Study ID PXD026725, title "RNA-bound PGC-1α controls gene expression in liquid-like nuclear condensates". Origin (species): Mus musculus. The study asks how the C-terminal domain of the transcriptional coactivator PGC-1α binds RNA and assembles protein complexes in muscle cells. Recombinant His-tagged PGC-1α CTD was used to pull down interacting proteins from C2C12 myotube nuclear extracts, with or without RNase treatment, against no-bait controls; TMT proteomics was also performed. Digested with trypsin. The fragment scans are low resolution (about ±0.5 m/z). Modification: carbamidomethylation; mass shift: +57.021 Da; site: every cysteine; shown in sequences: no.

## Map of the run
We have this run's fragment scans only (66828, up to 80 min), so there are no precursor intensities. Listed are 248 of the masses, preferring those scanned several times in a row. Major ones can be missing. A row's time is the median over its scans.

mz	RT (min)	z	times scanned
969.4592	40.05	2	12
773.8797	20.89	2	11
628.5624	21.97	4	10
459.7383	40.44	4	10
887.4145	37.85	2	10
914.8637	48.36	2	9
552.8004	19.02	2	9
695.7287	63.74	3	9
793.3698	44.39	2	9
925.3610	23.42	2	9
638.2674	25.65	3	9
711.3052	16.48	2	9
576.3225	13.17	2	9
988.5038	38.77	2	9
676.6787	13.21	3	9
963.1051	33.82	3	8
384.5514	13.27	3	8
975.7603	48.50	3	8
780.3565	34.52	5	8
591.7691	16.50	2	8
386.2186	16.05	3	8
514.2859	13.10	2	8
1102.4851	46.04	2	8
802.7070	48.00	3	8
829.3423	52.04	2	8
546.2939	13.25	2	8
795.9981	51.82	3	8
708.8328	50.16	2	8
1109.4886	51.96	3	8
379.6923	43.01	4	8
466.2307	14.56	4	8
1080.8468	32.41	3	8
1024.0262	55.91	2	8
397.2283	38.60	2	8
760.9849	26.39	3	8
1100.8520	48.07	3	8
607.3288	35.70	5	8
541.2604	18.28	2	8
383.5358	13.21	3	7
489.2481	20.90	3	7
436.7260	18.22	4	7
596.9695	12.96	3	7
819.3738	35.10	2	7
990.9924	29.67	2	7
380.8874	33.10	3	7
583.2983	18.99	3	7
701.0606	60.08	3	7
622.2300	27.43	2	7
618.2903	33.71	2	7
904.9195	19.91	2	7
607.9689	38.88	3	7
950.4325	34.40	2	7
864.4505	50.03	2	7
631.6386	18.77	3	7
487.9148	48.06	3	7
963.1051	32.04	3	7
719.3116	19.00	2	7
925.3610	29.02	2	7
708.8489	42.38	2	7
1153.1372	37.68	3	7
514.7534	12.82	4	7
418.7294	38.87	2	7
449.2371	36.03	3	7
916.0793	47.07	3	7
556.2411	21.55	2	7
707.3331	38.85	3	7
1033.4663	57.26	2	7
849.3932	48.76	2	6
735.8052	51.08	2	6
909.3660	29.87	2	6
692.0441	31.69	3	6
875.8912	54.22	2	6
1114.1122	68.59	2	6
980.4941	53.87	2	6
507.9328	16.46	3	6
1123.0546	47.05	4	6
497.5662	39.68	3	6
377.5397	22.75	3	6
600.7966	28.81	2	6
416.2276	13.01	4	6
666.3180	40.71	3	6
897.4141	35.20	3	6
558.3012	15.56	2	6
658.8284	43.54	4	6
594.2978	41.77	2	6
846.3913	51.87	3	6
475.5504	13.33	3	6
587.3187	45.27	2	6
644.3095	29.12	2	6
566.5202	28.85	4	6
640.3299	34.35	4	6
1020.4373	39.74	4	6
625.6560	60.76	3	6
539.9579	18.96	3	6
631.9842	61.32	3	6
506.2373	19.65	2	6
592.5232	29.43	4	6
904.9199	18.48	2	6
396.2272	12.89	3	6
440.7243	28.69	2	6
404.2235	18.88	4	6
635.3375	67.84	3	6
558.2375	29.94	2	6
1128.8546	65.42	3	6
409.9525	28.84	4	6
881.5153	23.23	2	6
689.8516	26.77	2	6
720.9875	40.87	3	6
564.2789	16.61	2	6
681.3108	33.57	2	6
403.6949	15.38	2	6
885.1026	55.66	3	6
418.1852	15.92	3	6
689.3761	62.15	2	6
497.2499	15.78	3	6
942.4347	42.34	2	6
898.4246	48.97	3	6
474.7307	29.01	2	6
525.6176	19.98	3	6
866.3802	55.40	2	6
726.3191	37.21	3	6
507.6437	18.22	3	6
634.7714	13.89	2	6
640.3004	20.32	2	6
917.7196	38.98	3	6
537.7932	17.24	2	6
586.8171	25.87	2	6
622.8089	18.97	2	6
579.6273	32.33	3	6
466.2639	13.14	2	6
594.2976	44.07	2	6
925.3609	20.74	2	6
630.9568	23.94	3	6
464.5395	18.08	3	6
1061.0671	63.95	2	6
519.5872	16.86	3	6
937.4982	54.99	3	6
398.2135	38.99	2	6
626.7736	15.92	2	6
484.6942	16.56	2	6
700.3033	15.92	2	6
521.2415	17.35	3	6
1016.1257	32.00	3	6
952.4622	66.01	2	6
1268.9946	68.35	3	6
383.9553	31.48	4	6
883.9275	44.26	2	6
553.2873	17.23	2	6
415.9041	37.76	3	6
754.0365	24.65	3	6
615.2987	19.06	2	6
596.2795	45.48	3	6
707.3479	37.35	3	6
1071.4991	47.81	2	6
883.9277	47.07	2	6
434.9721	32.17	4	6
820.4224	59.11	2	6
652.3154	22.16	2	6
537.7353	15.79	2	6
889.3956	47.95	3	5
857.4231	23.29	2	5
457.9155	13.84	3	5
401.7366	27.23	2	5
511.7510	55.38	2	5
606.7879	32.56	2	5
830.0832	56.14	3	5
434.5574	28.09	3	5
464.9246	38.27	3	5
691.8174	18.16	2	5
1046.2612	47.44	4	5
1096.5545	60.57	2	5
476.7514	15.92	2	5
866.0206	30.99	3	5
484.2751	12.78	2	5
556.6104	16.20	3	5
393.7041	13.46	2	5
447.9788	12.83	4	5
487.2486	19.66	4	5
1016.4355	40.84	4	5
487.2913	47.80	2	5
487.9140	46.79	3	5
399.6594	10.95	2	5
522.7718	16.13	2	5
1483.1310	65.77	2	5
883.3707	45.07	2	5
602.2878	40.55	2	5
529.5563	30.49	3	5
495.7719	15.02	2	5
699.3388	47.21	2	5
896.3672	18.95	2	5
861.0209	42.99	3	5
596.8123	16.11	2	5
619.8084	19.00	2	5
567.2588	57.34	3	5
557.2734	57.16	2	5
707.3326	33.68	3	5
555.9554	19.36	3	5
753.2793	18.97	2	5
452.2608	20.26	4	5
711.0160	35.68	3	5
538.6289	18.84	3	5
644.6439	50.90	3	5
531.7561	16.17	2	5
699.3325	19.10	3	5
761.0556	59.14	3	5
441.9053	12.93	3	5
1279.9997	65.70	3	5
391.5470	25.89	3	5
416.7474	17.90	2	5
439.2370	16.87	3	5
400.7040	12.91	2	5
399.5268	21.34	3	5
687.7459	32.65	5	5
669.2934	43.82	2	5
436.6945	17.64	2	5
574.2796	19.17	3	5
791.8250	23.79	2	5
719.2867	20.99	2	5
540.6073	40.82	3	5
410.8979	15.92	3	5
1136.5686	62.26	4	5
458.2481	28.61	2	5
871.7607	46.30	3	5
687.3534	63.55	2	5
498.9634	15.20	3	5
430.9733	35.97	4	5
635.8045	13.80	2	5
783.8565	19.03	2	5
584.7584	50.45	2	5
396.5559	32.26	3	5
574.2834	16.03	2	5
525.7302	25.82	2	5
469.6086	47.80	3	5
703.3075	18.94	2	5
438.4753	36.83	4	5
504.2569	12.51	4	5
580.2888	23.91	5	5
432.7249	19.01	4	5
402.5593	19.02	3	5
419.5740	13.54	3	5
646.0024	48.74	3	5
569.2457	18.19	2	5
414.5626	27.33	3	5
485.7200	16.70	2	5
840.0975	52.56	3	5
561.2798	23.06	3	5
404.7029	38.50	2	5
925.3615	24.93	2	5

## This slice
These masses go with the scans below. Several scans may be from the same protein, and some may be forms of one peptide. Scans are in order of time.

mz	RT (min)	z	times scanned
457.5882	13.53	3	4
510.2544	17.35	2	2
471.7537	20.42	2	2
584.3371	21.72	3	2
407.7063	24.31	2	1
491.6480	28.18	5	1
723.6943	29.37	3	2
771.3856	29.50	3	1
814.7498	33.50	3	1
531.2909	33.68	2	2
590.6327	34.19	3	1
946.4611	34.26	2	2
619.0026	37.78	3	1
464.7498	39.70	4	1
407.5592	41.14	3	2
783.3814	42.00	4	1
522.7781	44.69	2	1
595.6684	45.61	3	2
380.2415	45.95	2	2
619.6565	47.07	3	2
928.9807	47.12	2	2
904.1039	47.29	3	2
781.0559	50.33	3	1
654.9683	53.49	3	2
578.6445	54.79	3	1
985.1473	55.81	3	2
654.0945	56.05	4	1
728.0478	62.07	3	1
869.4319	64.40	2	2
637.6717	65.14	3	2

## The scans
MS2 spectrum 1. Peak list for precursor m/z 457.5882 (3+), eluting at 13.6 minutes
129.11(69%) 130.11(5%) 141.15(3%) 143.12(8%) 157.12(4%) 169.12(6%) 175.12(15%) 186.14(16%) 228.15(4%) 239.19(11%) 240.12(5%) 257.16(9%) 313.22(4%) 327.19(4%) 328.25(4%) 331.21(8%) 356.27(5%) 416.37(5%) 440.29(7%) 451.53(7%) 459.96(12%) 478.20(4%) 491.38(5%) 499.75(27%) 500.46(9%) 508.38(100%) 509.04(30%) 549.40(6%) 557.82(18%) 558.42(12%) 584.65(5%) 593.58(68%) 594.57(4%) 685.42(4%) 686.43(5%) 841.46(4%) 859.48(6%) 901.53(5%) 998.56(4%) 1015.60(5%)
ID: KQPVQETTAGRR
Confidence in the match: 0.90
Other candidates: none close
Labelled peaks:
129.11: b2++
157.12: y1-H2O
175.12: y1
239.19: b2-H2O
257.16: b2
313.22: y2-H2O
331.21: y2 or y6++
459.96: y8++
500.46: y9-H2O++
509.04: y9++
557.82: y10++
901.53: y8-NH3

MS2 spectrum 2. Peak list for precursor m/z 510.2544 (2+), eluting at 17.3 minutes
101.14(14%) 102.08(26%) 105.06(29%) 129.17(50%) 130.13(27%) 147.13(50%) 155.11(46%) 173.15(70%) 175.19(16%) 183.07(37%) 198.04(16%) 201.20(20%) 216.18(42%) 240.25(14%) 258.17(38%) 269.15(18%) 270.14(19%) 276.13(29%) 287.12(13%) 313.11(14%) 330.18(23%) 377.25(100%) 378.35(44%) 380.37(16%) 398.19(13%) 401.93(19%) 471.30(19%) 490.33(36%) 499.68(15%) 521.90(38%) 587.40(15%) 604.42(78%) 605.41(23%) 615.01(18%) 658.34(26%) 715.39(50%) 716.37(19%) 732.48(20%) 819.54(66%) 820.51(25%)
ID: EASQNITEK
Confidence in the match: 0.99
Other candidates: none close
Labelled peaks:
102.08: a1
129.17: y1-H2O
147.13: y1
173.15: a2
183.07: b2-H2O
201.20: b2
258.17: y2-H2O
270.14: b3-H2O
276.13: y2
377.25: y3
398.19: b4-H2O
490.33: y4
587.40: y5-NH3
604.42: y5
605.41: y5 isotope
732.48: y6
819.54: y7
820.51: y7 isotope

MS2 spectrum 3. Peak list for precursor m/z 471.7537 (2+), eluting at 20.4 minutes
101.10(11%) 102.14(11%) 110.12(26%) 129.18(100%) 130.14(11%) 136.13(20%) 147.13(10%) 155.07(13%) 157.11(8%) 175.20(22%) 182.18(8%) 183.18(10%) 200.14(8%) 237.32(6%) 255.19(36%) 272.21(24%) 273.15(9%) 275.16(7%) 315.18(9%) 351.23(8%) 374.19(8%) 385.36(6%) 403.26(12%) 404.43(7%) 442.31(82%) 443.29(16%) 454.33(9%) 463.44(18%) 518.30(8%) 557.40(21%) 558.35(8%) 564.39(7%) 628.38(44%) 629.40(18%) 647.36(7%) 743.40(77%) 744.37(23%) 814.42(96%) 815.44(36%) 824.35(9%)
ID: KADADGIPR
Confidence in the match: 0.99
Other candidates: none close
Labelled peaks:
101.10: a1
157.11: y1-H2O
175.20: y1
182.18: b2-H2O
183.18: b2-NH3
200.14: b2
255.19: y2-NH3
272.21: y2
315.18: b3
385.36: y3
442.31: y4
443.29: y4 isotope
557.40: y5
628.38: y6
629.40: y6 isotope
743.40: y7
744.37: y7 isotope
814.42: y8
815.44: y8 isotope

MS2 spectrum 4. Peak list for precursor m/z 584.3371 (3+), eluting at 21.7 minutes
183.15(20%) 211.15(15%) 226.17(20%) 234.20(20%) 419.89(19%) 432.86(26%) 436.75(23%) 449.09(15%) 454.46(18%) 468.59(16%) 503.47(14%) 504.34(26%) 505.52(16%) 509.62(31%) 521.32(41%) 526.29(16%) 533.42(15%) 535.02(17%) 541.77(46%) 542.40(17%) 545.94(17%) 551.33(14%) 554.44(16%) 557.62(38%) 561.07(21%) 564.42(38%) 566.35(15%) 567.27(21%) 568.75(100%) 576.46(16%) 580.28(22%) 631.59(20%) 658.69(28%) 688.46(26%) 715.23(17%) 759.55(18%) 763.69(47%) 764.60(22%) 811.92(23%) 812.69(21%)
ID: KPPIYKQHAALAAQSK
Confidence in the match: 0.99
Other candidates: none close
Labelled peaks:
226.17: b2
234.20: y2
449.09: y9++
504.34: y5
509.62: y14+++
541.77: y15+++
658.69: y12++
688.46: y7
715.23: y13++
759.55: y8 or b14++
763.69: y14++
811.92: y15++

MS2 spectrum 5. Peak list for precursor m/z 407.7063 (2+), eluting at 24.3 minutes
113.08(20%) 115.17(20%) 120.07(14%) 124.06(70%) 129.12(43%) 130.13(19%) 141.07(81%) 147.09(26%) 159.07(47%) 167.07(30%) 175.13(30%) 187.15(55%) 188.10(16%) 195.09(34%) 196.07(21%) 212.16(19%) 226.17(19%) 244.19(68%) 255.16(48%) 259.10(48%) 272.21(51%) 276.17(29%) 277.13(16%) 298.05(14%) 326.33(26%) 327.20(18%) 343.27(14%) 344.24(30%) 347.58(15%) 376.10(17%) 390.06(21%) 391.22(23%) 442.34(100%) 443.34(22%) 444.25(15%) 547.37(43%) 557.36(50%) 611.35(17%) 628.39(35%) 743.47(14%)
Relative to scan 3, this peptide measures about 128.09 Da lighter. The peaks in common include that scan's y1, y2, y4, y5, y6 and y7. Moved by the same mass: scan 3's b3 to 187.15 (b2 here).
ID: ADADGIPR
Confidence in the match: 0.99
Other candidates: none close
Labelled peaks:
159.07: a2
175.13: y1
187.15: b2
272.21: y2
442.34: y4
443.34: y4 isotope
557.36: y5
611.35: y6-NH3
628.39: y6
743.47: y7

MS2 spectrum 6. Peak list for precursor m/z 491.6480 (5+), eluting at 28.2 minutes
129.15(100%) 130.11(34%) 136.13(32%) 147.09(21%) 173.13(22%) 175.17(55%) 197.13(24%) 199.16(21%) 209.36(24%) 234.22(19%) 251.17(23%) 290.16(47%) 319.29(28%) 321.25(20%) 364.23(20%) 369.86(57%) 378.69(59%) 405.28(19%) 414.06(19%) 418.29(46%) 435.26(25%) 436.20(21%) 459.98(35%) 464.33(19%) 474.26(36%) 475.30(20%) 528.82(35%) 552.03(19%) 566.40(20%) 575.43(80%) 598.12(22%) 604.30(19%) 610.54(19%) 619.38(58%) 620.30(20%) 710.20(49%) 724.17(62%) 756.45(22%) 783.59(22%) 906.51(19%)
ID: ERASLASRYDSPLHSASHAPSSK
Confidence in the match: 0.90
Other candidates: none close
Labelled peaks:
129.15: y1-H2O
136.13: imm. Y
147.09: y1
234.22: y2
321.25: y3
418.29: y4
474.26: y14+++
528.82: y15+++ or b14+++
575.43: b10++
724.17: b13++
783.59: b14-H2O++ or y15-H2O++

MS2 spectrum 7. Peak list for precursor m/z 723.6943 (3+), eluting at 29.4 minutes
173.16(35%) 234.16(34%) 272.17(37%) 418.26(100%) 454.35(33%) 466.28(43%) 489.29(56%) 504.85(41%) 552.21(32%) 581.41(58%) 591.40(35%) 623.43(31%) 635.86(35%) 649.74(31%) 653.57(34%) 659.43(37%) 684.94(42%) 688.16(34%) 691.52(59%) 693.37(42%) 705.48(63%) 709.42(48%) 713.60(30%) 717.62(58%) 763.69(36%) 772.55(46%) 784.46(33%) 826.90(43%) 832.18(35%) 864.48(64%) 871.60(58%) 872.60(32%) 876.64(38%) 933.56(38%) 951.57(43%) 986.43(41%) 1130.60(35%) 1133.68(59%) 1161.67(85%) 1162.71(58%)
Against scan 6, this peptide measures about 285.14 Da lighter. Recurring here: that scan's y2 and y4. Moved by the same mass, divided by the ion's charge: scan 6's b13++ to 581.41 (b11++ here).
ID: ASLASRYDSPLHSASHAPSSK
Confidence in the match: 0.99
Other candidates: none close
Labelled peaks:
234.16: y2
272.17: b3
418.26: y4
489.29: y5
504.85: y10++
581.41: b11++
649.74: b12++
653.57: y13++
693.37: b13++
772.55: b15++
784.46: y8
864.48: b8
871.60: y9
872.60: y9 isotope
876.64: b17++
951.57: b9
1161.67: b11
1162.71: b11 isotope

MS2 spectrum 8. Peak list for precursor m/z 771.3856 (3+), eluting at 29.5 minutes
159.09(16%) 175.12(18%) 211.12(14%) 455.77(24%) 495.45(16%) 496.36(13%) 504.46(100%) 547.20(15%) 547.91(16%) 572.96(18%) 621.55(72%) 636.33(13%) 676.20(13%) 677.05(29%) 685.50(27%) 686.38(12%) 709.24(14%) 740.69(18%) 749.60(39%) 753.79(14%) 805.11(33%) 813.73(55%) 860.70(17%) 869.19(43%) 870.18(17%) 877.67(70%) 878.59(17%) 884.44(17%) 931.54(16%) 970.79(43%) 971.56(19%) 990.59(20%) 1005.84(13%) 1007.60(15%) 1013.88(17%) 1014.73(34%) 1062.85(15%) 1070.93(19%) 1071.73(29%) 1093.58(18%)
ID: GLNSWQQQQPHPPPRQQER picked at isotope +1
Confidence in the match: 0.98
Other candidates: none close
Labelled peaks:
159.09: imm. W
175.12: y1
504.46: y8++
572.96: y9++
621.55: y10++
685.50: y11++
749.60: y12++
813.73: y6 or y13++
877.67: y14++
970.79: y15++
1007.60: y8

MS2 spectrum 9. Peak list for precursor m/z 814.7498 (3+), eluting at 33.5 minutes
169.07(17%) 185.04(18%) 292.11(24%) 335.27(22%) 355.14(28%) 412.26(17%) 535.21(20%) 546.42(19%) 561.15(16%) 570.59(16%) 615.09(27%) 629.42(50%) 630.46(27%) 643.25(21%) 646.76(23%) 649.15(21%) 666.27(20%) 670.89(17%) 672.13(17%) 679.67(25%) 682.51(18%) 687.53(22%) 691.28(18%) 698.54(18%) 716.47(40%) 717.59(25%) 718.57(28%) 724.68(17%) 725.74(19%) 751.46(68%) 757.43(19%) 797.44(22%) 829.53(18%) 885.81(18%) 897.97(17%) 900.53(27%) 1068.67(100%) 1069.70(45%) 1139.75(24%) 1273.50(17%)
ID: TDKTDEPVSGATTAPAALSPQEKK
Confidence in the match: 0.90
Other candidates: none close
Labelled peaks:
570.59: y11++
629.42: y5
630.46: y5 isotope
716.47: y6
829.53: y7
900.53: y8
1068.67: y10
1069.70: y10 isotope
1139.75: y11 or b23-H2O++

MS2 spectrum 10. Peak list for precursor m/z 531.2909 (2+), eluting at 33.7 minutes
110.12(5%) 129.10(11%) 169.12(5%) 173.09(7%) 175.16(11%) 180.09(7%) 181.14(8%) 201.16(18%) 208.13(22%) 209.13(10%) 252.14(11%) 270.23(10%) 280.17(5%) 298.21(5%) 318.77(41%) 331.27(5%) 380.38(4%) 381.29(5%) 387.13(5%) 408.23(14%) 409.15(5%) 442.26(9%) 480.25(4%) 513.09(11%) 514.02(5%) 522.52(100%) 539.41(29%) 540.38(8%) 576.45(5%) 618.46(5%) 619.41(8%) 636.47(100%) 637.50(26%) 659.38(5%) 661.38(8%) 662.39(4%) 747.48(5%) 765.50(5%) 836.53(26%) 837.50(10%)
ID: QPAEPPGPLR
Confidence in the match: 0.99
Other candidates: none close
Labelled peaks:
175.16: y1
208.13: b2-H2O
270.23: y2-H2O or y5++
280.17: b3-NH3
318.77: y6++
408.23: b4-H2O
442.26: y4
522.52: precursor-H2O++
539.41: y5
540.38: y5 isotope
618.46: y6-H2O
619.41: y6-NH3
636.47: y6
637.50: y6 isotope
659.38: b7-H2O
747.48: y7-H2O
765.50: y7
836.53: y8
837.50: y8 isotope

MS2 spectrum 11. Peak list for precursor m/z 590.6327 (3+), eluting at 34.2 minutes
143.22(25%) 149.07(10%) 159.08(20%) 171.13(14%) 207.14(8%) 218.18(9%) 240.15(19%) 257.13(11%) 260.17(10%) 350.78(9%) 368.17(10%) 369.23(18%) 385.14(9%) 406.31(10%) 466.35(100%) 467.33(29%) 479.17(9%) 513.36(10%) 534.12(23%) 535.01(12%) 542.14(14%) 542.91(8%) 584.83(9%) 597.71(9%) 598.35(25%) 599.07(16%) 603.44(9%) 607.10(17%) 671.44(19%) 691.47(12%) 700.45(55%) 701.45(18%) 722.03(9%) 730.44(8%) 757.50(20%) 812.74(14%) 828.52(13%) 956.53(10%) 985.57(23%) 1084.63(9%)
ID: GLNSWQQQQPHPPPR
Confidence in the match: 0.99
Other candidates: none close
Labelled peaks:
143.22: a2
159.08: imm. W
171.13: b2
257.13: a3
350.78: y6++
369.23: y3
466.35: y4
467.33: y4 isotope
479.17: y8++
603.44: y5
607.10: y10++
700.45: y6
828.52: y7
956.53: y8
1084.63: y9

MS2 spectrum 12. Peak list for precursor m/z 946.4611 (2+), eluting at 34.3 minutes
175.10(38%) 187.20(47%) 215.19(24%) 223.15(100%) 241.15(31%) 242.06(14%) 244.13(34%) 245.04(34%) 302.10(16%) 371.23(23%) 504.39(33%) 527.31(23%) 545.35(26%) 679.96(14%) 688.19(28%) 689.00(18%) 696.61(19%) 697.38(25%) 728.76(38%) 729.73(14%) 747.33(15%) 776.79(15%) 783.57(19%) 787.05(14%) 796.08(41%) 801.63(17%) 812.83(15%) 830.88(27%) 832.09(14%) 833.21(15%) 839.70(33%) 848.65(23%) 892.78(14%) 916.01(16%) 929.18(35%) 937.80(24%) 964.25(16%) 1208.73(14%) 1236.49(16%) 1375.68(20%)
ID: TLSPTPSAEGYQDVRDR
Confidence in the match: 0.99
Other candidates: none close
Labelled peaks:
175.10: y1
187.20: a2
215.19: b2
302.10: b3
371.23: a4
527.31: y4-H2O
545.35: y4
747.33: y13++
787.05: y14-H2O++
796.08: y14++
839.70: y15++
937.80: precursor-H2O++
1208.73: y10
1375.68: y12-NH3

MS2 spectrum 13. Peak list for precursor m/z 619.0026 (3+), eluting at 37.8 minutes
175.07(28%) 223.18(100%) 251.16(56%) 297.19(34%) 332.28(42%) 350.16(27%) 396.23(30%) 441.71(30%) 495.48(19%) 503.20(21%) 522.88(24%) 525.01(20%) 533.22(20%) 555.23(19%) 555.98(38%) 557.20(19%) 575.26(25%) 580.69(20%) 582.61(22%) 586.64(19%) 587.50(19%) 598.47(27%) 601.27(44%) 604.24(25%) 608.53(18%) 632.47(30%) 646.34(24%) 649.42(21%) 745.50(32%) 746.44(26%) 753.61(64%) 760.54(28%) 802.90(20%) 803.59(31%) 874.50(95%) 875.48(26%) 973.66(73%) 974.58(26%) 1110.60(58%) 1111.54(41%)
ID: HIVPAQVHVNGGALASER
Confidence in the match: 0.99
Other candidates: none close
Labelled peaks:
175.07: y1
223.18: a2
251.16: b2
332.28: b3-H2O
350.16: b3
441.71: b8++
555.98: y11++
575.26: y5
646.34: y6 or b6
745.50: b7
753.61: y15++
760.54: y8
802.90: y16++
874.50: y9
875.48: y9 isotope
973.66: y10
974.58: y10 isotope
1110.60: y11
1111.54: y11 isotope

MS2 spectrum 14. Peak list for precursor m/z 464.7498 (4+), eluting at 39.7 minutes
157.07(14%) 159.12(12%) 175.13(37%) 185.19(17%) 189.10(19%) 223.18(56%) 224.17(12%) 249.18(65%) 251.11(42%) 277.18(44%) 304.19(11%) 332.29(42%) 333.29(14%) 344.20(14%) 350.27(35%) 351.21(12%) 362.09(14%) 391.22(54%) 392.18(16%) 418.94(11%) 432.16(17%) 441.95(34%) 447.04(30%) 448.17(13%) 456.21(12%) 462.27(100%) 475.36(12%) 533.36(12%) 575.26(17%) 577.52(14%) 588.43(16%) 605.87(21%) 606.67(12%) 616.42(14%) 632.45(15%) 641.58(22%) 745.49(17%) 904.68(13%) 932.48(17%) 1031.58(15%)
Against scan 13, this peptide measures about 0.98 Da heavier. The peaks in common include scan 13's b2, b3, b7, b8++, y1 and y5.
ID: HIVPAQVHVN[Deamidated]GGALASER
Confidence in the match: 0.90
Other candidates: none close
Labelled peaks:
157.07: y1-H2O
175.13: y1
223.18: a2
251.11: b2
304.19: y2
332.29: b3-H2O
350.27: b3
351.21: b3 isotope
391.22: y3
392.18: y3 isotope
441.95: b8++
447.04: y13+++
462.27: y4
575.26: y5
577.52: b11++
605.87: y12++ or b12++
632.45: b13-H2O++
641.58: b13++
745.49: b7

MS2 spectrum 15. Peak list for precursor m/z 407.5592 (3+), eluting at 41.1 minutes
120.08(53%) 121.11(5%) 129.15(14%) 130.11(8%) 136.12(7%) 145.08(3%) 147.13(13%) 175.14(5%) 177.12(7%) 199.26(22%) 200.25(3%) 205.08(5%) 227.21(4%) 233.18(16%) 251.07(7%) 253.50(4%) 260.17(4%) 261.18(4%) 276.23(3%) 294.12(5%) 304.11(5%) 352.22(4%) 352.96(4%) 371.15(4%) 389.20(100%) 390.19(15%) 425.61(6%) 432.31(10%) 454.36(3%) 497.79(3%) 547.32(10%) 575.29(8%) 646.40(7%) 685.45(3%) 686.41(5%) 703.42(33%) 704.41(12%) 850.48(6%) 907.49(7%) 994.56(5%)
ID: LLSGFGVDREK
Confidence in the match: 0.99
Other candidates: none close
Labelled peaks:
120.08: imm. F
129.15: y1-H2O
147.13: y1
199.26: a2
227.21: b2
276.23: y2
352.22: y6++
371.15: b4
432.31: y3
454.36: y8++
497.79: y9++
547.32: y4
575.29: b6
646.40: y5
685.45: y6-H2O
686.41: y6-NH3
703.42: y6
704.41: y6 isotope
850.48: y7
907.49: y8
994.56: y9

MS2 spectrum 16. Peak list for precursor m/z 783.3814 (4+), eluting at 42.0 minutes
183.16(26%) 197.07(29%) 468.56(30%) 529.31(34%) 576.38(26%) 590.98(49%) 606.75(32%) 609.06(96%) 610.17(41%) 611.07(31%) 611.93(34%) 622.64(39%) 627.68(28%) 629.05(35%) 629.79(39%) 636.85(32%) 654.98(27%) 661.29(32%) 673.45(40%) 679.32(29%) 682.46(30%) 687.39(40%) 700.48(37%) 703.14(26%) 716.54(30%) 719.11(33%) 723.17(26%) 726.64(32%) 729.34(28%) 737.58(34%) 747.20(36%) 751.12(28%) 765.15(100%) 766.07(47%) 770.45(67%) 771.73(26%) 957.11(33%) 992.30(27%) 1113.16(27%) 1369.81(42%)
ID: QVM[Oxidation]GPSGPGFHGNVVSGHPASAATTPGSPSLGR
Confidence in the match: 0.60
Other candidates: none close
Labelled peaks:
529.31: b5 or y5
673.45: y7
770.45: y8 or b8
1369.81: y15

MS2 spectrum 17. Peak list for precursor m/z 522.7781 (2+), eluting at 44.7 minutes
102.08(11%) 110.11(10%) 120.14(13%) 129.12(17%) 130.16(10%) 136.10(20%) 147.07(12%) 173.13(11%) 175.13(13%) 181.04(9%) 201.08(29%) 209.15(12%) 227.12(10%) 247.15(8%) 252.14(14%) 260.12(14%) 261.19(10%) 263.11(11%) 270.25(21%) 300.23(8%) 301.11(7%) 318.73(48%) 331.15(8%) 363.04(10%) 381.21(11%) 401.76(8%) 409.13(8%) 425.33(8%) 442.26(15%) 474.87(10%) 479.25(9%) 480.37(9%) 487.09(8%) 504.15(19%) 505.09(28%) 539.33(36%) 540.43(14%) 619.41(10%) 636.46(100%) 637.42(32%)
Compared with scan 10, this peptide measures about 17.03 Da lighter. Shared peaks include scan 10's y1, y4, y5, y6 and y6++.
ID: [Gln->pyro-Glu]-QPAEPPGPLR
Confidence in the match: 0.98
Other candidates: none close
Labelled peaks:
175.13: y1
181.04: a2
209.15: b2
252.14: a3
263.11: b3-NH3
270.25: y2-H2O or y5++
318.73: y6++
381.21: a4
409.13: b4
425.33: y4-NH3
442.26: y4
539.33: y5
540.43: y5 isotope
619.41: y6-NH3
636.46: y6
637.42: y6 isotope

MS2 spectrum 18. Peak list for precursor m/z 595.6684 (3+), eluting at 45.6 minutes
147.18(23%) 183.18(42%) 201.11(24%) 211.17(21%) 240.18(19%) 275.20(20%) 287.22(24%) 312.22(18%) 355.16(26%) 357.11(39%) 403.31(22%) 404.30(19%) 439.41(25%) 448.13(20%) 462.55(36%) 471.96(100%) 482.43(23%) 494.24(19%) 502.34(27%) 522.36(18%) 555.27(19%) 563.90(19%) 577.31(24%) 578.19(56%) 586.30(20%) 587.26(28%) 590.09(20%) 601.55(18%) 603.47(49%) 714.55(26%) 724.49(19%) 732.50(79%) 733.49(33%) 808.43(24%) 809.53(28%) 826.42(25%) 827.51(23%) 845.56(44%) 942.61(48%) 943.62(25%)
ID: QWKIEGTPLETVQKK
Confidence in the match: 0.99
Other candidates: none close
Labelled peaks:
147.18: y1
275.20: y2
287.22: a2
403.31: y3
471.96: y8++
502.34: y4
522.36: y9++
590.09: precursor-H2O+++
603.47: y5
724.49: b6-H2O
732.50: y6
733.49: y6 isotope
826.42: b7-NH3
845.56: y7
942.61: y8
943.62: y8 isotope

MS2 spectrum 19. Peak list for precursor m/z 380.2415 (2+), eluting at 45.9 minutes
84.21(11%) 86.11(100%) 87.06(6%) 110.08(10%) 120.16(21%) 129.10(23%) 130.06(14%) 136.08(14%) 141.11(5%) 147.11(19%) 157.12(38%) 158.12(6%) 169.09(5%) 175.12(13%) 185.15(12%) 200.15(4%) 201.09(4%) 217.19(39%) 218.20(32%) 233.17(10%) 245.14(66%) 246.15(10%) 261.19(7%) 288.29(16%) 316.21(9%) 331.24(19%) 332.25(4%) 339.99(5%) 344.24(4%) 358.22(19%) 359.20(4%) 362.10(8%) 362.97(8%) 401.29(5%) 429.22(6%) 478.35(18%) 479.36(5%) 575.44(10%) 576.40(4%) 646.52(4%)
ID: none found

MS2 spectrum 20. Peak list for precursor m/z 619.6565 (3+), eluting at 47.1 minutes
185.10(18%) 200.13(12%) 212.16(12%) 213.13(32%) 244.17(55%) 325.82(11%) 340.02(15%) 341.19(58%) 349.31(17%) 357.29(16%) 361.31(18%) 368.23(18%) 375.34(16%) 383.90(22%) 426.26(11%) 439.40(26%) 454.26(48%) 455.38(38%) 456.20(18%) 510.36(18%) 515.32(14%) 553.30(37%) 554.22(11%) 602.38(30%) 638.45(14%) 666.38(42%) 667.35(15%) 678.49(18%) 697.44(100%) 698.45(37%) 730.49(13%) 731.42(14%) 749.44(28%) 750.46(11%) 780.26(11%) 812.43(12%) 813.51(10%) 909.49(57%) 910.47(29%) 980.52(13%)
ID: FSKFPAAQAPDPNEIPK
Confidence in the match: 0.99
Other candidates: none close
Labelled peaks:
244.17: y2
349.31: y6++
357.29: y3
375.34: b7++
439.40: b8++
510.36: b4
678.49: b6
697.44: y6
698.45: y6 isotope
731.42: b7-H2O
749.44: b7
750.46: b7 isotope
812.43: y7
909.49: y8
910.47: y8 isotope
980.52: y9

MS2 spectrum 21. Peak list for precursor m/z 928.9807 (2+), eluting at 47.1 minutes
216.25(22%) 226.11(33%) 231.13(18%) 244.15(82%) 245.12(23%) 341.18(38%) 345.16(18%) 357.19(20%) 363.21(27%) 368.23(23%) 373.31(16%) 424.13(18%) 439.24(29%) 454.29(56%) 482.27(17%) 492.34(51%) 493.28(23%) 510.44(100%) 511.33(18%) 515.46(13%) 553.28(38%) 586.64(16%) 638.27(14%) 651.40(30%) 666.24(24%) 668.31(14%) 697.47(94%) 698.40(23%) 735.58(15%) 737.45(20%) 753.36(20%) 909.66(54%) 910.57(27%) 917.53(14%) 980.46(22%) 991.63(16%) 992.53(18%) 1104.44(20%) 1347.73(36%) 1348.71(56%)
Same neutral mass as scan 20, at another charge and at about the same time. Recurring here: scan 20's b4, b8++, y2, y3, y6, y8 and y9.
ID: FSKFPAAQAPDPNEIPK
Confidence in the match: 0.90
Other candidates: none close
Labelled peaks:
226.11: y2-H2O
244.15: y2
345.16: b3-H2O
357.19: y3
363.21: b3
439.24: b8++
482.27: a4
492.34: b4-H2O
510.44: b4
511.33: b4 isotope
697.47: y6
698.40: y6 isotope
909.66: y8
910.57: y8 isotope
980.46: y9
1347.73: y13

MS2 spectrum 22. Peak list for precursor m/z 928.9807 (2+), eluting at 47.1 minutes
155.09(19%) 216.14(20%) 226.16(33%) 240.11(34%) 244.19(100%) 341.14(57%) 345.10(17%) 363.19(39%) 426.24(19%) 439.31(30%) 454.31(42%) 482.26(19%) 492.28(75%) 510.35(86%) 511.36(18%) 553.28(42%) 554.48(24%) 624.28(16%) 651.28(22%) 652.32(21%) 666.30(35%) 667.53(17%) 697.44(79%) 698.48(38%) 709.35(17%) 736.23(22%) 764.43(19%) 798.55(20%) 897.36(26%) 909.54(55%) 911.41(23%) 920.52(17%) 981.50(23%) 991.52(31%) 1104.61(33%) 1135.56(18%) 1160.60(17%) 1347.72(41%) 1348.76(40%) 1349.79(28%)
Same precursor as scan 21 and at about the same time. Shared peaks include scan 21's b3, b4, b8++, y2, y6, y8 and y13.
ID: FSKFPAAQAPDPNEIPK
Confidence in the match: 0.90
Other candidates: none close
Labelled peaks:
226.16: y2-H2O
244.19: y2
345.10: b3-H2O
363.19: b3
439.31: b8++
492.28: b4-H2O
510.35: b4
511.36: b4 isotope
697.44: y6
698.48: y6 isotope
798.55: b15-H2O++
909.54: y8
1160.60: b11
1347.72: y13
1348.76: y13 isotope

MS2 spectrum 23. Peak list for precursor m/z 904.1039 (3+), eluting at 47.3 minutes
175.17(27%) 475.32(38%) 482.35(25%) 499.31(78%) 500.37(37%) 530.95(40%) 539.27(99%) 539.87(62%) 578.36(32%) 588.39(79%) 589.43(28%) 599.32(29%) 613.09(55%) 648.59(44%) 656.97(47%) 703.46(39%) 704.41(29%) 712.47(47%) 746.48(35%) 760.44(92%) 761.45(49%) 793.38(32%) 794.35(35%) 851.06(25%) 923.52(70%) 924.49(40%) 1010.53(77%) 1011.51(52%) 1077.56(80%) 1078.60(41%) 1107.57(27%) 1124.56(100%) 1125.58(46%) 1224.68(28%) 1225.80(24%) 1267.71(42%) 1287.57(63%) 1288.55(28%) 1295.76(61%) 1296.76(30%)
ID: NGLHRPVSTDFAQYNSYGDISGGVR
Confidence in the match: 0.99
Other candidates: none close
Labelled peaks:
175.17: y1
475.32: y5
539.27: b10++
578.36: b5
588.39: y6
589.43: y6 isotope
613.09: b11++
648.59: b12++
703.46: y7
712.47: b13++
760.44: y8
761.45: y8 isotope
794.35: b14++ or b22+++
851.06: b15++
923.52: y9
924.49: y9 isotope
1010.53: y10
1011.51: y10 isotope
1077.56: b10
1078.60: b10 isotope
1107.57: y11-NH3
1124.56: y11
1125.58: y11 isotope
1224.68: b11
1225.80: b11 isotope
1287.57: y12
1288.55: y12 isotope
1295.76: b12
1296.76: b12 isotope

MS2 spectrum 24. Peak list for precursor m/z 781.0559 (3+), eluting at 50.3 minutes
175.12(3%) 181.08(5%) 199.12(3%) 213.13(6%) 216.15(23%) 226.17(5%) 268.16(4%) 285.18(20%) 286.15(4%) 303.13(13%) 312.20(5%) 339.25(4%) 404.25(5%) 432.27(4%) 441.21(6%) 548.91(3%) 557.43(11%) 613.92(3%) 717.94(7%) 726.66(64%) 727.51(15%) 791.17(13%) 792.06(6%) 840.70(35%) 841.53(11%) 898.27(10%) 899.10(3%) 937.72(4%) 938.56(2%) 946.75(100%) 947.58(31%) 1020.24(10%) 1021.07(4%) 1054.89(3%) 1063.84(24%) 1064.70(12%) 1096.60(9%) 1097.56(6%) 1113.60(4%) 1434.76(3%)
ID: SQSFPDVEPQLPQAPTRGGSSR
Confidence in the match: 0.90
Other candidates: none close
Labelled peaks:
175.12: y1
199.12: b2-NH3
216.15: b2
285.18: b3-H2O
303.13: b3
432.27: b4-H2O
557.43: y11++
613.92: y12++
726.66: y14++
791.17: y15++
840.70: y16++
898.27: y17++
937.72: y18-H2O++
946.75: y18++
1020.24: y19++
1063.84: y20++
1096.60: y11-NH3
1113.60: y11
1434.76: y14-NH3

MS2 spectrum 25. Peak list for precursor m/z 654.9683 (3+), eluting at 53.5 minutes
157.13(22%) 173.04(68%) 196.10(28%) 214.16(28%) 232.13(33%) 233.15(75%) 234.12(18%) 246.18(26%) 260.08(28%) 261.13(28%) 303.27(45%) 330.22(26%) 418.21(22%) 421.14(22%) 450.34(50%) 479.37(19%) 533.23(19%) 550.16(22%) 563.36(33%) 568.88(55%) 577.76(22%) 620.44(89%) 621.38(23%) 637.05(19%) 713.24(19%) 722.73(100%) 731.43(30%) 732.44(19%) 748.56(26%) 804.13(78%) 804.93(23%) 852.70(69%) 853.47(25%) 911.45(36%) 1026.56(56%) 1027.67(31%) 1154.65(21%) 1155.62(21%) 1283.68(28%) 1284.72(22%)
ID: DGSPYCEKDYQGLFGVK
Confidence in the match: 0.99
Other candidates: none close
Labelled peaks:
173.04: b2
232.13: a3
246.18: y2
260.08: b3
303.27: y3
450.34: y4
563.36: y5
568.88: y14+++ or y10-H2O++
577.76: y10++
620.44: y6
621.38: y6 isotope
722.73: y12++
731.43: y7-NH3
748.56: y7 or b13-H2O++
804.13: y13++
852.70: y14++
911.45: y8
1026.56: y9
1027.67: y9 isotope
1154.65: y10
1283.68: y11
1284.72: y11 isotope

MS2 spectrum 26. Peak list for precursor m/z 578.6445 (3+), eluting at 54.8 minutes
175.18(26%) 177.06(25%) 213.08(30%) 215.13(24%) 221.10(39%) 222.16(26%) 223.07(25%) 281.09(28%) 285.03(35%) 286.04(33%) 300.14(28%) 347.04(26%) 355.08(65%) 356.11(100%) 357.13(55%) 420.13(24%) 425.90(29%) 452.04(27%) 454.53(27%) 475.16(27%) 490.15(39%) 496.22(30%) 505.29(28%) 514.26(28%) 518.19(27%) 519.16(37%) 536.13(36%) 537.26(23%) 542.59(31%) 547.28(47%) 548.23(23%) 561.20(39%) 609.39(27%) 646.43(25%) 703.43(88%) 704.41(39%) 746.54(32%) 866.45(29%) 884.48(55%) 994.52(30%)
Against scan 15, this peptide measures about 513.26 Da heavier. Recurring here: scan 15's y4, y5, y6, y8++ and y9. Shifted by that mass: scan 15's b4 to 884.48 (b8 here).
ID: ELDRLLSGFGVDREK
Confidence in the match: 0.99
Other candidates: none close
Labelled peaks:
215.13: a2
425.90: y7++
454.53: y8++
496.22: b4-H2O
514.26: b4
547.28: y4
609.39: b5-H2O
646.43: y5
703.43: y6
704.41: y6 isotope
746.54: y13++
866.45: b8-H2O
884.48: b8
994.52: y9

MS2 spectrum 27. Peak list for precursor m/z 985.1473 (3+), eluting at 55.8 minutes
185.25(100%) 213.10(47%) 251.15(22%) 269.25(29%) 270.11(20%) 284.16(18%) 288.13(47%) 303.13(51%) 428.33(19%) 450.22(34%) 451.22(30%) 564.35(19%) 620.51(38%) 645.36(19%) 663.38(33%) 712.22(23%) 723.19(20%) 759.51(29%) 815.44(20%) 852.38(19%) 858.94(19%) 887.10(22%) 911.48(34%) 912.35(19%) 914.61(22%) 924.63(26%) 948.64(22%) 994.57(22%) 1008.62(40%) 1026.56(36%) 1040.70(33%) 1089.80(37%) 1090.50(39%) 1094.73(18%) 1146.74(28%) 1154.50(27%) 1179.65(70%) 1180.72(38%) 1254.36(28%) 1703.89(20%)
Relative to scan 25, the neutral mass is about 990.54 Da heavier. Shared peaks include scan 25's y3, y4, y6, y8, y9, y10 and y14++.
ID: VLTGEYISKDGSPYCEKDYQGLFGVK
Confidence in the match: 0.90
Other candidates: none close
Labelled peaks:
185.25: a2
213.10: b2
303.13: y3
450.22: y4
620.51: y6
645.36: b6-H2O
663.38: b6
852.38: y14++
887.10: y15-H2O++
911.48: y8
912.35: y8 isotope
914.61: y24+++
924.63: y16++
1026.56: y9
1089.80: y19++
1094.73: b19-H2O++
1154.50: y10
1703.89: y14

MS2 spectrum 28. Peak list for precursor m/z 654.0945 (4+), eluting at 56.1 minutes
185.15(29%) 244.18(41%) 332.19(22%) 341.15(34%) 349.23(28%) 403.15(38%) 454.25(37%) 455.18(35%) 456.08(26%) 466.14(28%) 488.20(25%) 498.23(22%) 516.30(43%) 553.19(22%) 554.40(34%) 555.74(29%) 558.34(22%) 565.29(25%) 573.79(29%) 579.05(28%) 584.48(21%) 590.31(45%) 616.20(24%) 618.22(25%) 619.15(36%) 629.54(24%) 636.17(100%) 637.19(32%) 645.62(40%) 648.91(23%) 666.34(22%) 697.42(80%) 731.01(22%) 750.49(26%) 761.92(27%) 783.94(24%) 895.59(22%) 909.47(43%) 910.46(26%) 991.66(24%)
Against scan 20, the neutral mass is about 756.40 Da heavier. The peaks in common include scan 20's y2, y6, y6++ and y8.
ID: ASEDIIKFSKFPAAQAPDPNEIPK
Confidence in the match: 0.90
Other candidates: none close
Labelled peaks:
244.18: y2
349.23: y6++
403.15: b4
488.20: a5
498.23: b5-H2O
516.30: b5
590.31: y11++
697.42: y6
909.47: y8
910.46: y8 isotope
991.66: b9

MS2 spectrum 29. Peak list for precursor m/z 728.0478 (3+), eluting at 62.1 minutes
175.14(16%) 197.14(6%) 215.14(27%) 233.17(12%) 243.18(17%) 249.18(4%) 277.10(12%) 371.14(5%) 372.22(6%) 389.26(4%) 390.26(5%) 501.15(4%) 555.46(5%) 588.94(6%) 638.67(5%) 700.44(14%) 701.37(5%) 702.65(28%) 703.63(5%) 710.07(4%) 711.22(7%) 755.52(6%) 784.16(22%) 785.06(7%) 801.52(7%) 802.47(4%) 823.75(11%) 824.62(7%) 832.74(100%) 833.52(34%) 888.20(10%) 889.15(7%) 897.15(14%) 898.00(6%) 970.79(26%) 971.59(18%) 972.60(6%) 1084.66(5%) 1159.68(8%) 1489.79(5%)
ID: ELFEPYGAVYQINVLRDR
Confidence in the match: 0.90
Other candidates: none close
Labelled peaks:
175.14: y1
215.14: a2
243.18: b2
372.22: b3-H2O
390.26: b3
501.15: b4-H2O
555.46: y14+++
588.94: y9++
638.67: y10++
702.65: y12++
755.52: y6-NH3
784.16: y13++
823.75: y14-H2O++ or y14-NH3++
832.74: y14++
888.20: y15-H2O++
897.15: y15++
970.79: y16++
1159.68: y9-NH3

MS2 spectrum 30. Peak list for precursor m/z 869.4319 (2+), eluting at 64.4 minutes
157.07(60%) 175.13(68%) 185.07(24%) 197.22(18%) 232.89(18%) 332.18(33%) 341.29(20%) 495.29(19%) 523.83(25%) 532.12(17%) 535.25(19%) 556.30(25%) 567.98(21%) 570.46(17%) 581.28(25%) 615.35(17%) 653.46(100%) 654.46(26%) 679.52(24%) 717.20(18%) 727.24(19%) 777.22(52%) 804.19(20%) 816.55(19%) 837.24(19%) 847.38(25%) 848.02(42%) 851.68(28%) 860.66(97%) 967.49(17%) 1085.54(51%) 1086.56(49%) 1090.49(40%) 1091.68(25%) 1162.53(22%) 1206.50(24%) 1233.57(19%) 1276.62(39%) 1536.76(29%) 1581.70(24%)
ID: unknown

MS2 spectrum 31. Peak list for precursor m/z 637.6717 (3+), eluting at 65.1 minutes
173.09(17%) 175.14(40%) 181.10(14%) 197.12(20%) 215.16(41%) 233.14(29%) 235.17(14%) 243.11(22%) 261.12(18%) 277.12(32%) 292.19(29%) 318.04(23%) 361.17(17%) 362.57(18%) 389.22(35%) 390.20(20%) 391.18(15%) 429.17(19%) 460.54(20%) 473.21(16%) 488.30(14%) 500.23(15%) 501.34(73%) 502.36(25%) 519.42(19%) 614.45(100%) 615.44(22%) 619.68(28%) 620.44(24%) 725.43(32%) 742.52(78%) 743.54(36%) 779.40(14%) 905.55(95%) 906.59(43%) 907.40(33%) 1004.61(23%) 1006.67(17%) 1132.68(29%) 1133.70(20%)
ID: ELFEPYGAVYQINVLR
Confidence in the match: 0.99
Other candidates: none close
Labelled peaks:
175.14: y1
215.16: a2
243.11: b2
501.34: y4
502.36: y4 isotope
614.45: y5
615.44: y5 isotope
725.43: y6-NH3
742.52: y6
743.54: y6 isotope
779.40: b6
905.55: y7
906.59: y7 isotope
1004.61: y8
1132.68: y10
1133.70: y10 isotope

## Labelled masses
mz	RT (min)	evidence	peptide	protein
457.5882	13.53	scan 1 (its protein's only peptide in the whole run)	KQPVQETTAGRR	Flt1 (rests on one peptide)
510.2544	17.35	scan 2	EASQNITEK	Mtrfr
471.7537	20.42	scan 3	KADADGIPR	Mtrfr
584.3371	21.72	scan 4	KPPIYKQHAALAAQSK	Ablim1
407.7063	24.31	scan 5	ADADGIPR	Mtrfr
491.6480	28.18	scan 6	ERASLASRYDSPLHSASHAPSSK	Ablim1
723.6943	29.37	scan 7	ASLASRYDSPLHSASHAPSSK	Ablim1
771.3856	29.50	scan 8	GLNSWQQQQPHPPPRQQER picked at isotope +1	Tns1
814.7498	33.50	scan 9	TDKTDEPVSGATTAPAALSPQEKK	Tns1
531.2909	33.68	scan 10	QPAEPPGPLR	Tns1
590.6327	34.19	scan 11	GLNSWQQQQPHPPPR	Tns1
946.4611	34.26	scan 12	TLSPTPSAEGYQDVRDR	Ablim1
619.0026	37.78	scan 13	HIVPAQVHVNGGALASER	Tns1
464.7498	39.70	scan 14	HIVPAQVHVN[Deamidated]GGALASER	Tns1
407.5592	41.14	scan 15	LLSGFGVDREK	Tns1
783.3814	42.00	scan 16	QVM[Oxidation]GPSGPGFHGNVVSGHPASAATTPGSPSLGR (uncertain)	Tns1, if the peptide is right
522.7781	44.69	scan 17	[Gln->pyro-Glu]-QPAEPPGPLR	Tns1
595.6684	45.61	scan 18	QWKIEGTPLETVQKK	Ndufb3
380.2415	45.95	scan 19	not assigned	-
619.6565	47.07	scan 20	FSKFPAAQAPDPNEIPK	Ablim1
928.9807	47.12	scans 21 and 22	FSKFPAAQAPDPNEIPK	Ablim1
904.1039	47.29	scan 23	NGLHRPVSTDFAQYNSYGDISGGVR	Ablim1
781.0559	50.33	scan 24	SQSFPDVEPQLPQAPTRGGSSR	Tns1
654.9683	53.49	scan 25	DGSPYCEKDYQGLFGVK	Ablim1
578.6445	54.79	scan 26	ELDRLLSGFGVDREK	Tns1
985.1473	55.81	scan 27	VLTGEYISKDGSPYCEKDYQGLFGVK	Ablim1
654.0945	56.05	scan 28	ASEDIIKFSKFPAAQAPDPNEIPK	Ablim1
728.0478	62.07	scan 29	ELFEPYGAVYQINVLRDR	Celf2
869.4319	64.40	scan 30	not assigned	-
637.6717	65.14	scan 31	ELFEPYGAVYQINVLR	Celf2

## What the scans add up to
- Scans 2, 3 and 5: 3 peptides of Mitochondrial translation release factor in rescue (Mtrfr, Q80VP5). These scans cover residues 163-180 of its 184 residues.
- Scans 4, 6, 7, 12, 20, 21, 22, 23, 25, 27 and 28: 9 peptides of Actin-binding LIM protein 1 (Ablim1, Q8K4G5). These scans cover residues 259-284, 473-489, 608-647, 713-735 and 745-769 of its 861 residues.
- Scans 8, 9, 10, 11, 13, 14, 15, 17, 24 and 26: 8 peptides of Tensin-1 (Tns1, E9Q0S6). These scans cover residues 586-624, 650-667, 790-811, 817-835 and 1040-1049 of its 1888 residues. Scan 16 may belong here too.
- Scans 29 and 31: 2 peptides of CUGBP Elav-like family member 2 (Celf2, Q9Z0H4). These scans cover residues 58-75 of its 508 residues.